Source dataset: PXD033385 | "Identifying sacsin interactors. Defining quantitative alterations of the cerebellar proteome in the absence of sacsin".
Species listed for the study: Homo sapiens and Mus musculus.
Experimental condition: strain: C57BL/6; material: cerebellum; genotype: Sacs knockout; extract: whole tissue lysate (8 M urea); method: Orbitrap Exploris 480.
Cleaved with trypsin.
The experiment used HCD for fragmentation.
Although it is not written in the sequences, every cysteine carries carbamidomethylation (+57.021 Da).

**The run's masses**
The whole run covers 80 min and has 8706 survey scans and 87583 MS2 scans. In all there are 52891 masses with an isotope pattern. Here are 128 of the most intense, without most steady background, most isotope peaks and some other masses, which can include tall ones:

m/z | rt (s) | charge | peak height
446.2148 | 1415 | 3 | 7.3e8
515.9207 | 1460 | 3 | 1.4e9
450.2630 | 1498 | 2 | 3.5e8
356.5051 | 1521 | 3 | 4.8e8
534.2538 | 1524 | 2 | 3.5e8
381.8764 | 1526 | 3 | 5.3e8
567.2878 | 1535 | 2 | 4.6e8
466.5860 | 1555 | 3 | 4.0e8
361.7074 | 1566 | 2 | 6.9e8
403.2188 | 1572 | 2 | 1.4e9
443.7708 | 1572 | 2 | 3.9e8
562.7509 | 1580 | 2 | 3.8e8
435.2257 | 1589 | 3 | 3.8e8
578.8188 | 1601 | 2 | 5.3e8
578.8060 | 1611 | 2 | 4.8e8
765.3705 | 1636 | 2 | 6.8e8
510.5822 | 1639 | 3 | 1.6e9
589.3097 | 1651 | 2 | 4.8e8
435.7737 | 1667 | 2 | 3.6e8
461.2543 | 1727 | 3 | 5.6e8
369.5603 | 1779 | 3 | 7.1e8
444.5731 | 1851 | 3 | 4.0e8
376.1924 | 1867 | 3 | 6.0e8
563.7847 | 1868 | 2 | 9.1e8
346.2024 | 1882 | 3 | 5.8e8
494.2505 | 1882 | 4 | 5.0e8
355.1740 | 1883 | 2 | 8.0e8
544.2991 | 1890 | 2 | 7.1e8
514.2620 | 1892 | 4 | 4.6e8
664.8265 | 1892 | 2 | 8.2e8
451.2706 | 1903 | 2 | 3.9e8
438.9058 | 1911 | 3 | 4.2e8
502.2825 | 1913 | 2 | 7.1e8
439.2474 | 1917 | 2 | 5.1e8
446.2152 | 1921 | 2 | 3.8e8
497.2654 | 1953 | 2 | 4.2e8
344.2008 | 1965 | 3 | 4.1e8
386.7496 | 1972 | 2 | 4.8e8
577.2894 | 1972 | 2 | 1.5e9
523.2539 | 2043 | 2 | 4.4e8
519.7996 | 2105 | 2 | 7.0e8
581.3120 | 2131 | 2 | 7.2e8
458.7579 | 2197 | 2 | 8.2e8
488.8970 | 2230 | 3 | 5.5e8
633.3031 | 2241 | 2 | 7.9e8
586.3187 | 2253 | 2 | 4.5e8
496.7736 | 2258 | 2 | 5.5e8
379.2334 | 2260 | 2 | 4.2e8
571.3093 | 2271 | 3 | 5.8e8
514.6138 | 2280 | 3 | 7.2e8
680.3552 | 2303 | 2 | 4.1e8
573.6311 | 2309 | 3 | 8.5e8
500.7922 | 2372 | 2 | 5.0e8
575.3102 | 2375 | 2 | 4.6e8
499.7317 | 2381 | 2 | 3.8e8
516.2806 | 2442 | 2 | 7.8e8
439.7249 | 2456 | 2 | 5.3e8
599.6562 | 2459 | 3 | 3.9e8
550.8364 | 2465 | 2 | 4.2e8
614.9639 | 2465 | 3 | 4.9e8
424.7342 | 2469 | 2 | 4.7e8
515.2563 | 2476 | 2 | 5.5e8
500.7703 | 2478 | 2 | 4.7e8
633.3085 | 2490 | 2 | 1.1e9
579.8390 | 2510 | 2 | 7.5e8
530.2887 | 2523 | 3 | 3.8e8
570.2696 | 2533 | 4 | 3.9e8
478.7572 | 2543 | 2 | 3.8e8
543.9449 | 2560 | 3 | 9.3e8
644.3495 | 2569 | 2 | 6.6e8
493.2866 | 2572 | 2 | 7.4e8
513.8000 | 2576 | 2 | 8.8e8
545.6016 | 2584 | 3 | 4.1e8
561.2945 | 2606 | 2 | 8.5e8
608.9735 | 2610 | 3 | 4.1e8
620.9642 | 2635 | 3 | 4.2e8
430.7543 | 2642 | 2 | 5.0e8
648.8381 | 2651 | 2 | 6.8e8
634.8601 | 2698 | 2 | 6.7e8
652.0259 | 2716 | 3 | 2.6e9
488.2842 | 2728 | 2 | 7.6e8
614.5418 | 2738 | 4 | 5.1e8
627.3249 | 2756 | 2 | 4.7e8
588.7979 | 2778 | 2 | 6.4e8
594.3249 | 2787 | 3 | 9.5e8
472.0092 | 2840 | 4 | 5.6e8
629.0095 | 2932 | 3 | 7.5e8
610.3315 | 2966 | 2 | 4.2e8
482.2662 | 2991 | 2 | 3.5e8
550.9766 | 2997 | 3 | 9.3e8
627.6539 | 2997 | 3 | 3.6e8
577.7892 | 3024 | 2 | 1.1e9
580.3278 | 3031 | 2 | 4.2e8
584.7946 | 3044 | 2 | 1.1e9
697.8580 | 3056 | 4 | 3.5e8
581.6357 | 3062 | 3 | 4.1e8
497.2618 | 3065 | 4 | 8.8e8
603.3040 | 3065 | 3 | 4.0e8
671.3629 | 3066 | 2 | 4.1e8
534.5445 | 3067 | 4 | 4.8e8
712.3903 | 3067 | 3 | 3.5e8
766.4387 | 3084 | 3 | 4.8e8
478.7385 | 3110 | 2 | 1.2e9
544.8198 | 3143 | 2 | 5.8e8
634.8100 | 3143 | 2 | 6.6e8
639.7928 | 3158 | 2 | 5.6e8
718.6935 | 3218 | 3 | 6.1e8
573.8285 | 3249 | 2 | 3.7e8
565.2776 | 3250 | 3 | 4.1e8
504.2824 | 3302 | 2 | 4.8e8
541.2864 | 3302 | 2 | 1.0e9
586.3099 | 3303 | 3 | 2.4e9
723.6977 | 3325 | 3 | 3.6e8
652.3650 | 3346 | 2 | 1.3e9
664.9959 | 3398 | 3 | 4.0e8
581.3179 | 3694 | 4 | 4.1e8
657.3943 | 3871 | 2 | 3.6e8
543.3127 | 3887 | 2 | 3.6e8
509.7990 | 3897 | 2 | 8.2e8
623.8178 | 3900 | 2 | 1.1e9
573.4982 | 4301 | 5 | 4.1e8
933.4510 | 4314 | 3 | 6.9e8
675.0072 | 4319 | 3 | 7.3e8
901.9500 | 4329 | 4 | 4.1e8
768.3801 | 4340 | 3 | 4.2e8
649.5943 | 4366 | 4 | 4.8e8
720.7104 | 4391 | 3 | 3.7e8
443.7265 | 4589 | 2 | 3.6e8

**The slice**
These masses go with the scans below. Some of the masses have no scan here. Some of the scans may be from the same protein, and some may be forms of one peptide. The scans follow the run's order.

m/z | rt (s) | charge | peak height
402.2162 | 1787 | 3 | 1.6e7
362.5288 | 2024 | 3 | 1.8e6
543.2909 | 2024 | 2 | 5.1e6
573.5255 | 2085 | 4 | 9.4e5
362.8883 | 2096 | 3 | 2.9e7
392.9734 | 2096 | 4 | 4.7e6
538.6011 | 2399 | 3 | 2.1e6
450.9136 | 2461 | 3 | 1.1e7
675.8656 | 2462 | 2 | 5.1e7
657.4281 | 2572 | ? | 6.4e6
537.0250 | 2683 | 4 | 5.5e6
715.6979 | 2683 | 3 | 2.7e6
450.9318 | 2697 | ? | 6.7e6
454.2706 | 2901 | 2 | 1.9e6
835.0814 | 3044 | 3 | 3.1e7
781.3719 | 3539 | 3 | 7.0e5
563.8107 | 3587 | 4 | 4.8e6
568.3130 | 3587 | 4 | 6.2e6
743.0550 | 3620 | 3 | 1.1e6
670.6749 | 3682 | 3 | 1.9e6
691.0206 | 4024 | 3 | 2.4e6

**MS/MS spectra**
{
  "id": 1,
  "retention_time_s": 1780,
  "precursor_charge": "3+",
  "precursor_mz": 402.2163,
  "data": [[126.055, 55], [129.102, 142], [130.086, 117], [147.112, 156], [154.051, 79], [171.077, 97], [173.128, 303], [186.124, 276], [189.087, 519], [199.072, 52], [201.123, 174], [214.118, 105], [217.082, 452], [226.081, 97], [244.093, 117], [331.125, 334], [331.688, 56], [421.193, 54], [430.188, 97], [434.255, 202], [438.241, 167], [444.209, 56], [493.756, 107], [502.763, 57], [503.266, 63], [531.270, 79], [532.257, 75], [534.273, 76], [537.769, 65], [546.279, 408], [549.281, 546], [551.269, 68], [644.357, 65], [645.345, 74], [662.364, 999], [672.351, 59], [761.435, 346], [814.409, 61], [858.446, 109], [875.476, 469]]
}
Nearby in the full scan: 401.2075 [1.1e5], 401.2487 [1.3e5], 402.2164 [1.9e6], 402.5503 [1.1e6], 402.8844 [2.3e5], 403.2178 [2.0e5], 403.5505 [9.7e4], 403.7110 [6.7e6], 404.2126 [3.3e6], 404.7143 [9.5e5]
Peak labels:
129.102	y1-H2O+
130.086	y1-NH3+
147.112	y1+
173.128	a2+
186.124	NV-CO internal
189.087	SE-CO internal
199.072	SE-H2O internal
201.123	b2+
214.118	NV internal
217.082	SE internal
226.081	EN-H2O internal
244.093	EN internal
331.125	SEN internal
331.688	y5++
434.255	y3+
438.241	y7++
444.209	b4+
493.756	y8-H2O++
502.763	y8++
503.266	y8++ isotope
531.270	y4-H2O+
532.257	y4-NH3+
537.769	y9-NH3++
546.279	y9++
549.281	y4+
644.357	y5-H2O+
645.345	y5-NH3+
662.364	y5+
761.435	y6+
858.446	y7-NH3+
875.476	y7+
Ranking:
1. LSENVIDRMK, secure
Source protein: MICOS complex subunit Mic19 (Chchd3, Q9CRB9)

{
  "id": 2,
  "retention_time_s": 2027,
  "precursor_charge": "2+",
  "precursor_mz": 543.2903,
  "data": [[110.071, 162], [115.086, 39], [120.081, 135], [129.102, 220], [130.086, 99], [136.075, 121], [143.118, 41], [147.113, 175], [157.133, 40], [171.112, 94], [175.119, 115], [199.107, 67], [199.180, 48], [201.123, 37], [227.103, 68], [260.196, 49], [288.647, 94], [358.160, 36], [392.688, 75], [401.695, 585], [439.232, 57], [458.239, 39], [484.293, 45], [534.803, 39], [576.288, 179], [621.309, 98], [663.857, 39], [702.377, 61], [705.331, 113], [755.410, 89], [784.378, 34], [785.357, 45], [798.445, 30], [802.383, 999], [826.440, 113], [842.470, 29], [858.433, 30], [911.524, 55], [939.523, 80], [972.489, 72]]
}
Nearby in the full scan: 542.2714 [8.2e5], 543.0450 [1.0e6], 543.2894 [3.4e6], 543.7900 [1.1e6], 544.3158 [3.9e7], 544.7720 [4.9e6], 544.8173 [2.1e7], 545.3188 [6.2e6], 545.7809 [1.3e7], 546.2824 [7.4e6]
Peak labels:
110.071	immonium H
136.075	immonium Y
143.118	a2+
171.112	b2+
175.119	y1+
199.107	PE-CO internal
227.103	PE internal
288.647	y4++
392.688	y6-H2O++
401.695	y6++
439.232	y3+
458.239	y7++
576.288	y4+
705.331	y5+
784.378	y6-H2O+
785.357	y6-NH3+
802.383	y6+
972.489	y8+
Ranking:
1. LGIPEHTYR, secure
Source protein: Thy-1 membrane glycoprotein (Thy1, P01831)

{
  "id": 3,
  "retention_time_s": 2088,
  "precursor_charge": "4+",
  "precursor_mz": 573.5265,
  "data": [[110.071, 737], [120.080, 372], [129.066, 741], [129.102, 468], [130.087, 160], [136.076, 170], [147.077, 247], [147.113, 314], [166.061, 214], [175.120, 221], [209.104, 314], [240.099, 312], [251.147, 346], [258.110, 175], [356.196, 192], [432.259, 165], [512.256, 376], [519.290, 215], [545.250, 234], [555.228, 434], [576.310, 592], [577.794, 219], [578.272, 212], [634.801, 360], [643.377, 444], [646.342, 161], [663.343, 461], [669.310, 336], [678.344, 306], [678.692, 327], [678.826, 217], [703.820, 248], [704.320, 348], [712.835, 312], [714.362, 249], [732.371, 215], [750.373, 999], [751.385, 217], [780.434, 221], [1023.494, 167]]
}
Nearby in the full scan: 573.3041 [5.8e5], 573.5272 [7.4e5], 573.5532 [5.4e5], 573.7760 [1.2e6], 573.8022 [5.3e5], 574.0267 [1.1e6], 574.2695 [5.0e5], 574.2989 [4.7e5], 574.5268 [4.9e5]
Peak labels:
110.071	immonium H
175.120	y1+
240.099	EQ-H2O internal
251.147	b2+
258.110	EQ internal
432.259	y4+
512.256	b8++
519.290	y5+
545.250	REQM internal
576.310	y6+
634.801	b10++
663.343	y7+
669.310	b11-H2O++
712.835	b12-H2O++
732.371	y8-H2O+
750.373	y8+
1023.494	b8+
Ranking:
1. IHDLREQMMNSSVSSGSGSLR, probable
Source protein: Disks large homolog 1 (Dlg1, Q811D0)

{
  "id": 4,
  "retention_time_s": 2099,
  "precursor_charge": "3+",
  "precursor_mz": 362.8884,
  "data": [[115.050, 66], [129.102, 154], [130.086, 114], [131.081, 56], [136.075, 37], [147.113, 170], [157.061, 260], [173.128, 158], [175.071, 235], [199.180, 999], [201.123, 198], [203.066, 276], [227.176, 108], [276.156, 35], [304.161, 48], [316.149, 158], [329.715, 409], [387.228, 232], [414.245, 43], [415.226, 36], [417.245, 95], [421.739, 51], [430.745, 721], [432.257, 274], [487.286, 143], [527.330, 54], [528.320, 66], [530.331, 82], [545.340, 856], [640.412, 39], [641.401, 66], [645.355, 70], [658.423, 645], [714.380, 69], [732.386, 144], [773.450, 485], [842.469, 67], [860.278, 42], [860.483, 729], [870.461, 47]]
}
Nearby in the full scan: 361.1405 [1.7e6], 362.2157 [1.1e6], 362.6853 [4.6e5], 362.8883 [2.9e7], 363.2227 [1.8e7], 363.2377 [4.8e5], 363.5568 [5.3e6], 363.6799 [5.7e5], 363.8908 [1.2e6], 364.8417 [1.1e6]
Peak labels:
129.102	y1-H2O+
130.086	y1-NH3+
147.113	y1+
173.128	IS-CO internal
175.071	SD-CO internal
199.180	a2+
201.123	IS internal
203.066	SD internal
227.176	b2+
276.156	y2+
316.149	ISD internal
329.715	y5++
387.228	y6++
414.245	y3-H2O+
415.226	y3-NH3+
421.739	y7-H2O++
430.745	y7++
432.257	y3+
487.286	y8++
527.330	y4-H2O+
545.340	y4+
640.412	y5-H2O+
641.401	y5-NH3+
658.423	y5+
773.450	y6+
842.469	y7-H2O+
860.483	y7+
Ranking:
1. LISDIIREK, secure
Source protein: Glycerol-3-phosphate dehydrogenase 1-like protein (Gpd1l, Q3ULJ0)

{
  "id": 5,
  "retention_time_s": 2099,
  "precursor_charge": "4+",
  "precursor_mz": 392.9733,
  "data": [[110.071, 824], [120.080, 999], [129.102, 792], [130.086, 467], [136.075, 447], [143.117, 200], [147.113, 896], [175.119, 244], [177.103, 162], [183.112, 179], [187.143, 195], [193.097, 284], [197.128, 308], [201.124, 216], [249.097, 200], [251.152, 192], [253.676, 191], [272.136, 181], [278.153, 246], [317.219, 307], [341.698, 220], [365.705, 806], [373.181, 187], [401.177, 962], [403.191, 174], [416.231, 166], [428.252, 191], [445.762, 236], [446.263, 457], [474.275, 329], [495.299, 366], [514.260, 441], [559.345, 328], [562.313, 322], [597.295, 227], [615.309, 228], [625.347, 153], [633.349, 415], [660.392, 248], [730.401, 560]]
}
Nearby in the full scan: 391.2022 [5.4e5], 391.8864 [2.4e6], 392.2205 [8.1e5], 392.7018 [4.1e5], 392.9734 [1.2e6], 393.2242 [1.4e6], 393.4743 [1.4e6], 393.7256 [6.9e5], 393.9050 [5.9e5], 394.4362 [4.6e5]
Peak labels:
110.071	immonium H
120.080	immonium F
129.102	y1-H2O+
130.086	y1-NH3+
147.113	y1+
365.705	y6++
416.231	y7++
562.313	y4+
633.349	y5+
730.401	y6+
Ranking:
1. ILHGLGFTPAMQRK, probable
Source protein: ATP-binding cassette sub-family F member 2 (Abcf2, Q99LE6)
Probably mixed in: RDELTLEGIK/3 at m/z 391.89, with b2+ 272.136, y3+ 317.219, b3+ 401.177, y4+ 446.263, b4+ 514.260, y5+ 559.345, b5+ 615.309, y6+ 660.392

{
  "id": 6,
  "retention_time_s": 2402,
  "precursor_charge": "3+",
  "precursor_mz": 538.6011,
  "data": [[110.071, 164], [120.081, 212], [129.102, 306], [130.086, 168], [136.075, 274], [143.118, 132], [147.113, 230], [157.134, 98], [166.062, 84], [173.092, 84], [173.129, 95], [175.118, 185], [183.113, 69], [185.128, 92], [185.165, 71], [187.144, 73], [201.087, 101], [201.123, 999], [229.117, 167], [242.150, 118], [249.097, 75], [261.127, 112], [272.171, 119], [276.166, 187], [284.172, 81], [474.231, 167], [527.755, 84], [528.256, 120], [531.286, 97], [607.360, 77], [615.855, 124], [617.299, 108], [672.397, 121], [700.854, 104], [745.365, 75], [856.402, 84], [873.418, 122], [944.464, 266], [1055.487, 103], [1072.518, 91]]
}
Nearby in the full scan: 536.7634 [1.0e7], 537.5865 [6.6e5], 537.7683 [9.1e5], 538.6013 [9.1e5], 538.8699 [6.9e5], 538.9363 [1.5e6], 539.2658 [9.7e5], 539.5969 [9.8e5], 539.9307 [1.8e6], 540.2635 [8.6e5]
Peak labels:
110.071	immonium H
120.081	immonium F
129.102	y1-H2O+
130.086	y1-NH3+
147.113	y1+
157.134	AL-CO internal
173.092	EA-CO internal
185.128	AL internal
201.087	EA internal
201.123	a2+
229.117	b2+
242.150	LQ internal
284.172	y2+
527.755	y9-H2O++
528.256	y9-NH3++
617.299	y5+
745.365	y6+
856.402	y7-NH3+
873.418	y7+
944.464	y8+
1055.487	y9-NH3+
1072.518	y9+
Ranking:
1. DLEALQAQQDFAHK, secure
Source protein: GRIP and coiled-coil domain-containing protein 2 (Gcc2, Q8CHG3)

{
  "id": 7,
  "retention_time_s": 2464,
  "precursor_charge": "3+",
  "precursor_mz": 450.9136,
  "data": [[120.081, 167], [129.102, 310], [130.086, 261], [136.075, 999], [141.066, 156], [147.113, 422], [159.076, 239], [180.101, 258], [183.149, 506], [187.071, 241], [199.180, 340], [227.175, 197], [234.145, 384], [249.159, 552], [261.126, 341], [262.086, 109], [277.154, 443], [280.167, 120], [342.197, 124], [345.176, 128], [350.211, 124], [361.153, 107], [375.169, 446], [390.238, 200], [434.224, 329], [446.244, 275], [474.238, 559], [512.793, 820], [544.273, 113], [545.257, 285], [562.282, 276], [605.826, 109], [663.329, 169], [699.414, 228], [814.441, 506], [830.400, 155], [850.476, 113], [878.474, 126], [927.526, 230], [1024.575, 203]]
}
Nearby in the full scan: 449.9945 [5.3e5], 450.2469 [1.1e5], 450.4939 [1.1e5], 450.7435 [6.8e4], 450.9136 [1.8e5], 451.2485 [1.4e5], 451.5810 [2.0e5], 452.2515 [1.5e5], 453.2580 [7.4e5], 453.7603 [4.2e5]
Peak labels:
129.102	y1-H2O+
130.086	y1-NH3+
136.075	immonium Y
147.113	y1+
199.180	LI-CO internal
227.175	LI internal
234.145	y2+
249.159	a2+
277.154	b2+
345.176	y3-H2O+
390.238	b3+
434.224	y4+
544.273	y5-H2O+
545.257	y5-NH3+
562.282	y5+
663.329	y6+
830.400	y8-H2O+
Ranking:
1. YLILNATQAESK, secure
Source protein: 14-3-3 protein beta/alpha (Ywhab, Q9CQV8)

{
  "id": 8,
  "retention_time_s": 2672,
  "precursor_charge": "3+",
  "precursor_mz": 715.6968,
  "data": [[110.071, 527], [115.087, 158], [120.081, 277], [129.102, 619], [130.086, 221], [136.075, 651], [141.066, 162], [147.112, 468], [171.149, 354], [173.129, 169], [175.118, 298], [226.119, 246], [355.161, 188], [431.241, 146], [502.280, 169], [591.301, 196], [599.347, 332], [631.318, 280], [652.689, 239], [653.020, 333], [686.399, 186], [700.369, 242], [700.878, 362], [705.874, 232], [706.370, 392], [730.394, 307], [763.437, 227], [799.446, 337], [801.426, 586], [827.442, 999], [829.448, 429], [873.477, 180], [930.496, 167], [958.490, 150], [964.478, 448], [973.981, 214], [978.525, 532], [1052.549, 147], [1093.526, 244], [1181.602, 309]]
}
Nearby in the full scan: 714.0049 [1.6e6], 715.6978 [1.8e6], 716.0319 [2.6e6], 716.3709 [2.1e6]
Peak labels:
110.071	immonium H
120.081	immonium F
129.102	y1-H2O+
130.086	y1-NH3+
136.075	immonium Y
147.112	y1+
171.149	a2+
226.119	PQ internal
355.161	PQE internal
431.241	y3+
502.280	y4+
591.301	b10++
631.318	y5+
730.394	y6+
799.446	a7+
801.426	y7+
827.442	b7+
964.478	y8+
973.981	y16++
1052.549	b9+
1093.526	y9+
1181.602	b10+
Ranking:
1. VVDRPM[Oxidation]LPQEYAVEAHFK, secure
Source protein: ArfGAP with dual PH domains 1 (Adap1, E9PY16)

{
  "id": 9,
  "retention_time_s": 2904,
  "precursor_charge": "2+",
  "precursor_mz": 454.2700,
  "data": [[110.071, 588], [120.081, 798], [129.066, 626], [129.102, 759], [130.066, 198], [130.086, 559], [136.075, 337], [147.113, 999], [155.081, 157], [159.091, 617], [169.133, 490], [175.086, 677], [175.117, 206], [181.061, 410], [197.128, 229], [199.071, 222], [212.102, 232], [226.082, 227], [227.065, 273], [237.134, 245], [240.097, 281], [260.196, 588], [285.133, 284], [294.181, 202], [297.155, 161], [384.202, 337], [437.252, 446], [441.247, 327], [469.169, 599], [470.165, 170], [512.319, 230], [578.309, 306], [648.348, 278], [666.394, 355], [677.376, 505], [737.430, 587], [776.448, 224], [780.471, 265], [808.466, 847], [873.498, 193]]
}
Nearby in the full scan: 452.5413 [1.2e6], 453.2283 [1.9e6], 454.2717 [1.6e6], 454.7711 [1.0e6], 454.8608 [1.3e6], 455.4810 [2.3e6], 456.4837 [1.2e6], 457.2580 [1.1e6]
Peak labels: none made
Ranking: unassigned

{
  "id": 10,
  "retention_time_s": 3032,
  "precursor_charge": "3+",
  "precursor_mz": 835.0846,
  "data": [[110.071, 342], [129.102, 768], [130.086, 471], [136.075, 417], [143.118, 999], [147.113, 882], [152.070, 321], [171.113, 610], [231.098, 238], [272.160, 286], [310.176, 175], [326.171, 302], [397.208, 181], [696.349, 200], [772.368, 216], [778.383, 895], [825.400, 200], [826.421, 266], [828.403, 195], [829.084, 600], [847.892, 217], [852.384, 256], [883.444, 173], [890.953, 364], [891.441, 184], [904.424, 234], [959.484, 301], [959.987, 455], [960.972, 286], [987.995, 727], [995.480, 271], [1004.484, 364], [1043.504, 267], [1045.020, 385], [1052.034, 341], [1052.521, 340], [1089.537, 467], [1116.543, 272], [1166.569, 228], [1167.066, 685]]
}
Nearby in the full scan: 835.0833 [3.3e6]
Peak labels: none made
Ranking: no confident match

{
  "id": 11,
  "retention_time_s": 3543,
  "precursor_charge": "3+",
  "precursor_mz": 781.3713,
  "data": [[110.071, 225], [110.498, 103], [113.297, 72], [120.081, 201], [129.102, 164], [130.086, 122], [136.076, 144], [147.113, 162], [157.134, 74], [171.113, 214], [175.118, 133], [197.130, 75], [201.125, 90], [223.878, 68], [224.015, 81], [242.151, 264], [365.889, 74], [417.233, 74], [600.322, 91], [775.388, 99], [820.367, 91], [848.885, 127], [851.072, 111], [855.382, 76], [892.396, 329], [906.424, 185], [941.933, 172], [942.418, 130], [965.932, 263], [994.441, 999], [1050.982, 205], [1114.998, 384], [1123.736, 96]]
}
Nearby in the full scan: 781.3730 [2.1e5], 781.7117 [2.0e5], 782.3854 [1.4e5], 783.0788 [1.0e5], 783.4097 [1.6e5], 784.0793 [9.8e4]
Peak labels:
120.081	immonium F
171.113	b2+
175.118	y1+
242.151	b3+
820.367	y13++
848.885	y14++
892.396	y15++
906.424	y7+
965.932	y16++
994.441	y17++
1050.982	y18++
1114.998	y20++
Ranking:
1. IGALGFSGAFEDRDPTQFEER, secure
Source protein: Tyrosine-protein kinase JAK2 (Jak2, Q62120)

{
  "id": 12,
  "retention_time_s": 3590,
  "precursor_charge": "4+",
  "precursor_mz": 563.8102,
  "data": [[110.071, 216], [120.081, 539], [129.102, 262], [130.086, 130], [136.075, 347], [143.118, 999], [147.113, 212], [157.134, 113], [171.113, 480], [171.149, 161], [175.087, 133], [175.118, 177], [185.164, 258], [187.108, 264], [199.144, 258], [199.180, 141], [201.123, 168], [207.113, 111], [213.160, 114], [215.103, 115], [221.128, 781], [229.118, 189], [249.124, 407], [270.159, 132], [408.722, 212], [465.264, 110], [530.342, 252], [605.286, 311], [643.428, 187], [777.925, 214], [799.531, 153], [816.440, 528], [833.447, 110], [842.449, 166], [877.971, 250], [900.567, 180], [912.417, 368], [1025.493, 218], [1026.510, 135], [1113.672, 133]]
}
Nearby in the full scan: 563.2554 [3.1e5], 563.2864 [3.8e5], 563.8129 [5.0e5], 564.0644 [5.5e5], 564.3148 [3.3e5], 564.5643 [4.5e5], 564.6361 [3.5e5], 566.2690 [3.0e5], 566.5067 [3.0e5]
Peak labels:
129.102	y1-H2O+
130.086	y1-NH3+
143.118	a2+
147.113	y1+
171.113	b2+
530.342	y5+
643.428	y6+
777.925	y17++
799.531	y8+
833.447	y18-H2O++
842.449	y18++
877.971	y19++
900.567	y9+
1113.672	y12+
Ranking:
1. AVLDVAETGT[Dehydrated]EAAAATGVIGGIRK, outside chance
2. AVLDVAET[Dehydrated]GTEAAAATGVIGGIRK, outside chance
3. AVLDVAETGTE[Dehydrated]AAAATGVIGGIRK, outside chance
These differ only in where the modification sits.
Source protein: Serine protease inhibitor A3K (Serpina3k, P07759), if the peptide is right

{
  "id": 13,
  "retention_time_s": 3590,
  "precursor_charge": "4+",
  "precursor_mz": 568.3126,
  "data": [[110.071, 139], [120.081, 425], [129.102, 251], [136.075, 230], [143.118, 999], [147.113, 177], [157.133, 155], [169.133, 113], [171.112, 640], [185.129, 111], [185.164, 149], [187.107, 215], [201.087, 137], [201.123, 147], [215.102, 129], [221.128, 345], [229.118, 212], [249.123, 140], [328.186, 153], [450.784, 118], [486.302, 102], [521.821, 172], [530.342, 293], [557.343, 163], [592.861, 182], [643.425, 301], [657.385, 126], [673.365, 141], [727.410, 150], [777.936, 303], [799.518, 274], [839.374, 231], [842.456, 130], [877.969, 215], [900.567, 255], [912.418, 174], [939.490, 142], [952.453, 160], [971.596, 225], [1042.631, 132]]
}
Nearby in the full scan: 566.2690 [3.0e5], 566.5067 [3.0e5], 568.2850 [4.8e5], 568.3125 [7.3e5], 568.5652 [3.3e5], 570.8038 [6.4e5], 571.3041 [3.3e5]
Peak labels:
129.102	y1-H2O+
143.118	a2+
147.113	y1+
171.112	b2+
187.107	DV-CO internal
201.087	AE internal
201.123	LD-CO internal
215.102	DV internal
229.118	LD internal
328.186	VLD internal
450.784	y9++
486.302	y10++
521.821	y11++
530.342	y5+
557.343	y12++
592.861	y13++
643.425	y6+
657.385	y14++
727.410	y16-H2O++
777.936	y17-H2O++
799.518	y8+
842.456	y18-H2O++
877.969	y19-H2O++
900.567	y9+
939.490	b10-H2O+
971.596	y10+
1042.631	y11+
Ranking:
1. AVLDVAETGTEAAAATGVIGGIRK, probable
Source protein: Serine protease inhibitor A3K (Serpina3k, P07759)

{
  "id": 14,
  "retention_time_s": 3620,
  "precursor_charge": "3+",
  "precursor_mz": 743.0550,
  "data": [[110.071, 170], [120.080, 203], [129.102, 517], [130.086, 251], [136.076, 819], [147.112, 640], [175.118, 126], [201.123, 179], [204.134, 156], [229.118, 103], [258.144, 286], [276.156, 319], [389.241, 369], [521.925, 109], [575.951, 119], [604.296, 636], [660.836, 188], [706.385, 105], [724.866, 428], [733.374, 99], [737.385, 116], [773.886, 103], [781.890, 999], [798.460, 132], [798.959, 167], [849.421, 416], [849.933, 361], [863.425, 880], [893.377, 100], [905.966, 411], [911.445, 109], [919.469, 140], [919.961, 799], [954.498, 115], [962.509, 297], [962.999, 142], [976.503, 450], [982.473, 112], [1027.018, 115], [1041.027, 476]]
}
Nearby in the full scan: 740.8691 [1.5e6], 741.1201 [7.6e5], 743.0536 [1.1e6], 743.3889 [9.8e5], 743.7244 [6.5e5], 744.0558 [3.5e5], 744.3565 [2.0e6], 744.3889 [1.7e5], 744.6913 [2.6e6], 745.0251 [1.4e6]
Peak labels:
129.102	y1-H2O+
130.086	y1-NH3+
136.076	immonium Y
147.112	y1+
201.123	DL-CO internal
229.118	DL internal
258.144	y2-H2O+
276.156	y2+
389.241	y3+
604.296	b10++
660.836	b11++
724.866	b12++
737.385	precursor-NH3+++
781.890	b13++
863.425	b14++
911.445	b15-NH3++
919.961	b15++
954.498	y16++
976.503	b16++
1027.018	y17-H2O++
1041.027	b17++
Ranking:
1. RYRGPGIYEDLQNYILEK, secure
Source protein: Thioredoxin-related transmembrane protein 4 (Tmx4, Q8C0L0)

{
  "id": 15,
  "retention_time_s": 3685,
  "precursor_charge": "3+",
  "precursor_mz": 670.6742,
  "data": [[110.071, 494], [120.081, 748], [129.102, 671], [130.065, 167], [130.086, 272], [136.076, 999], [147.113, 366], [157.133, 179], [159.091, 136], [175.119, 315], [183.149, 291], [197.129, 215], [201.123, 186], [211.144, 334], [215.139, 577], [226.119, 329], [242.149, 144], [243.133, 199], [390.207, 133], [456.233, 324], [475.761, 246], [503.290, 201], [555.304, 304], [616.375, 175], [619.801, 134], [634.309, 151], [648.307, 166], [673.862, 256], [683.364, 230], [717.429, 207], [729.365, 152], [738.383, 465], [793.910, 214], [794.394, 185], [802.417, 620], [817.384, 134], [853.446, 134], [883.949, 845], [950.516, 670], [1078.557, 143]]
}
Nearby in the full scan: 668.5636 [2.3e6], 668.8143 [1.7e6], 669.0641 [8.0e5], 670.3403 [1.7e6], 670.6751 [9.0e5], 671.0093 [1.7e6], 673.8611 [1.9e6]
Peak labels:
136.076	immonium Y
175.119	y1+
201.123	LS internal
215.139	a2+
243.133	b2+
390.207	y3+
503.290	y4+
616.375	y5+
673.862	y11++
717.429	y6+
738.383	y12++
793.910	y13-NH3++
802.417	y13++
883.949	y14++
Ranking:
1. ELYQEARECLTLLSQR at M+1, secure
Source protein: Metaxin-1 (Mtx1, P47802)

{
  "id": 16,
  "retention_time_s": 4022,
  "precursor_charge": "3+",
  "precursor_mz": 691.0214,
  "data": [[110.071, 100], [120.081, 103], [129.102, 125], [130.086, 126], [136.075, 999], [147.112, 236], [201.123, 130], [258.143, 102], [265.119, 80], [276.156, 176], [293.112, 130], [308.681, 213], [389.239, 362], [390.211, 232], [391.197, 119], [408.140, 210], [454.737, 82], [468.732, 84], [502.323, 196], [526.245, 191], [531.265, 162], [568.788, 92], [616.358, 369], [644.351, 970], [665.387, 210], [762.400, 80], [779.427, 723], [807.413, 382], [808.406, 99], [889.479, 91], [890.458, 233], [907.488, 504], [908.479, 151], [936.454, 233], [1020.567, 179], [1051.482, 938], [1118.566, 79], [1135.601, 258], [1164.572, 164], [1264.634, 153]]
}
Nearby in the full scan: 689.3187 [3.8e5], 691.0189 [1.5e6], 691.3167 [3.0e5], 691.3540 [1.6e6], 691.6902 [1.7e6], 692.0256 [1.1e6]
Compared with scan 14, this peptide measures about 156.10 Da lighter. The peaks in common include scan 14's y1+, y2+ and y3+. Moved by the same mass, divided by the ion's charge: that scan's b10++ to 526.245 (b9++ here).
Peak labels:
129.102	y1-H2O+
130.086	y1-NH3+
136.075	immonium Y
147.112	y1+
258.143	y2-H2O+
265.119	YE-CO internal
276.156	y2+
293.112	YE internal
389.239	y3+
391.197	NYI internal
408.140	YED internal
468.732	b8++
502.323	y4+
526.245	b9++
531.265	b5+
616.358	a6+
644.351	b6+
665.387	y5+
762.400	y6-NH3+
779.427	y6+
807.413	b7+
889.479	y7-H2O+
890.458	y7-NH3+
907.488	y7+
936.454	b8+
1020.567	y8+
1051.482	b9+
1118.566	y9-NH3+
1135.601	y9+
1164.572	b10+
1264.634	y10+
Ranking:
1. YRGPGIYEDLQNYILEK, secure
Source protein: Thioredoxin-related transmembrane protein 4 (Tmx4, Q8C0L0)

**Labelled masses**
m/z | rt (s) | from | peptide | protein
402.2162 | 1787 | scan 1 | LSENVIDRMK | Chchd3
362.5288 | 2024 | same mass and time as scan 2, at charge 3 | LGIPEHTYR | Thy1
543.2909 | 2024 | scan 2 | LGIPEHTYR | Thy1
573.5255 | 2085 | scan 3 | IHDLREQMMNSSVSSGSGSLR | Dlg1
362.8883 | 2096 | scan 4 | LISDIIREK | Gpd1l
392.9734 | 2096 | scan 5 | ILHGLGFTPAMQRK | Abcf2
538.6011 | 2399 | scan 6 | DLEALQAQQDFAHK | Gcc2
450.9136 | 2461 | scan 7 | YLILNATQAESK | Ywhab
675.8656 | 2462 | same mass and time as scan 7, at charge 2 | YLILNATQAESK | Ywhab
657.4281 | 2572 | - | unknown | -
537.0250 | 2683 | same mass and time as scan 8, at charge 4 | VVDRPM[Oxidation]LPQEYAVEAHFK | Adap1
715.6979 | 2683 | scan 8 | VVDRPM[Oxidation]LPQEYAVEAHFK | Adap1
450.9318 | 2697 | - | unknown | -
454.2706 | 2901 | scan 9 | unknown | -
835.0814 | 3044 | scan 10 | unknown | -
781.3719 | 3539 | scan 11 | IGALGFSGAFEDRDPTQFEER | Jak2
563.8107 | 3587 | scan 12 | AVLDVAETGT[Dehydrated]EAAAATGVIGGIRK (only a guess) | Serpina3k, if the peptide is right
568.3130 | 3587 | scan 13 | AVLDVAETGTEAAAATGVIGGIRK | Serpina3k
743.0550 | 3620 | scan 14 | RYRGPGIYEDLQNYILEK | Tmx4
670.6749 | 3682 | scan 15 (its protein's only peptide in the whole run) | ELYQEARECLTLLSQR at M+1 | Mtx1 (rests on one peptide)
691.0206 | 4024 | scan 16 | YRGPGIYEDLQNYILEK | Tmx4

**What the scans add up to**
- Scans 14 and 16: 2 peptides of Thioredoxin-related transmembrane protein 4 (Tmx4, Q8C0L0). These scans cover residues 117-134 of its 335 residues.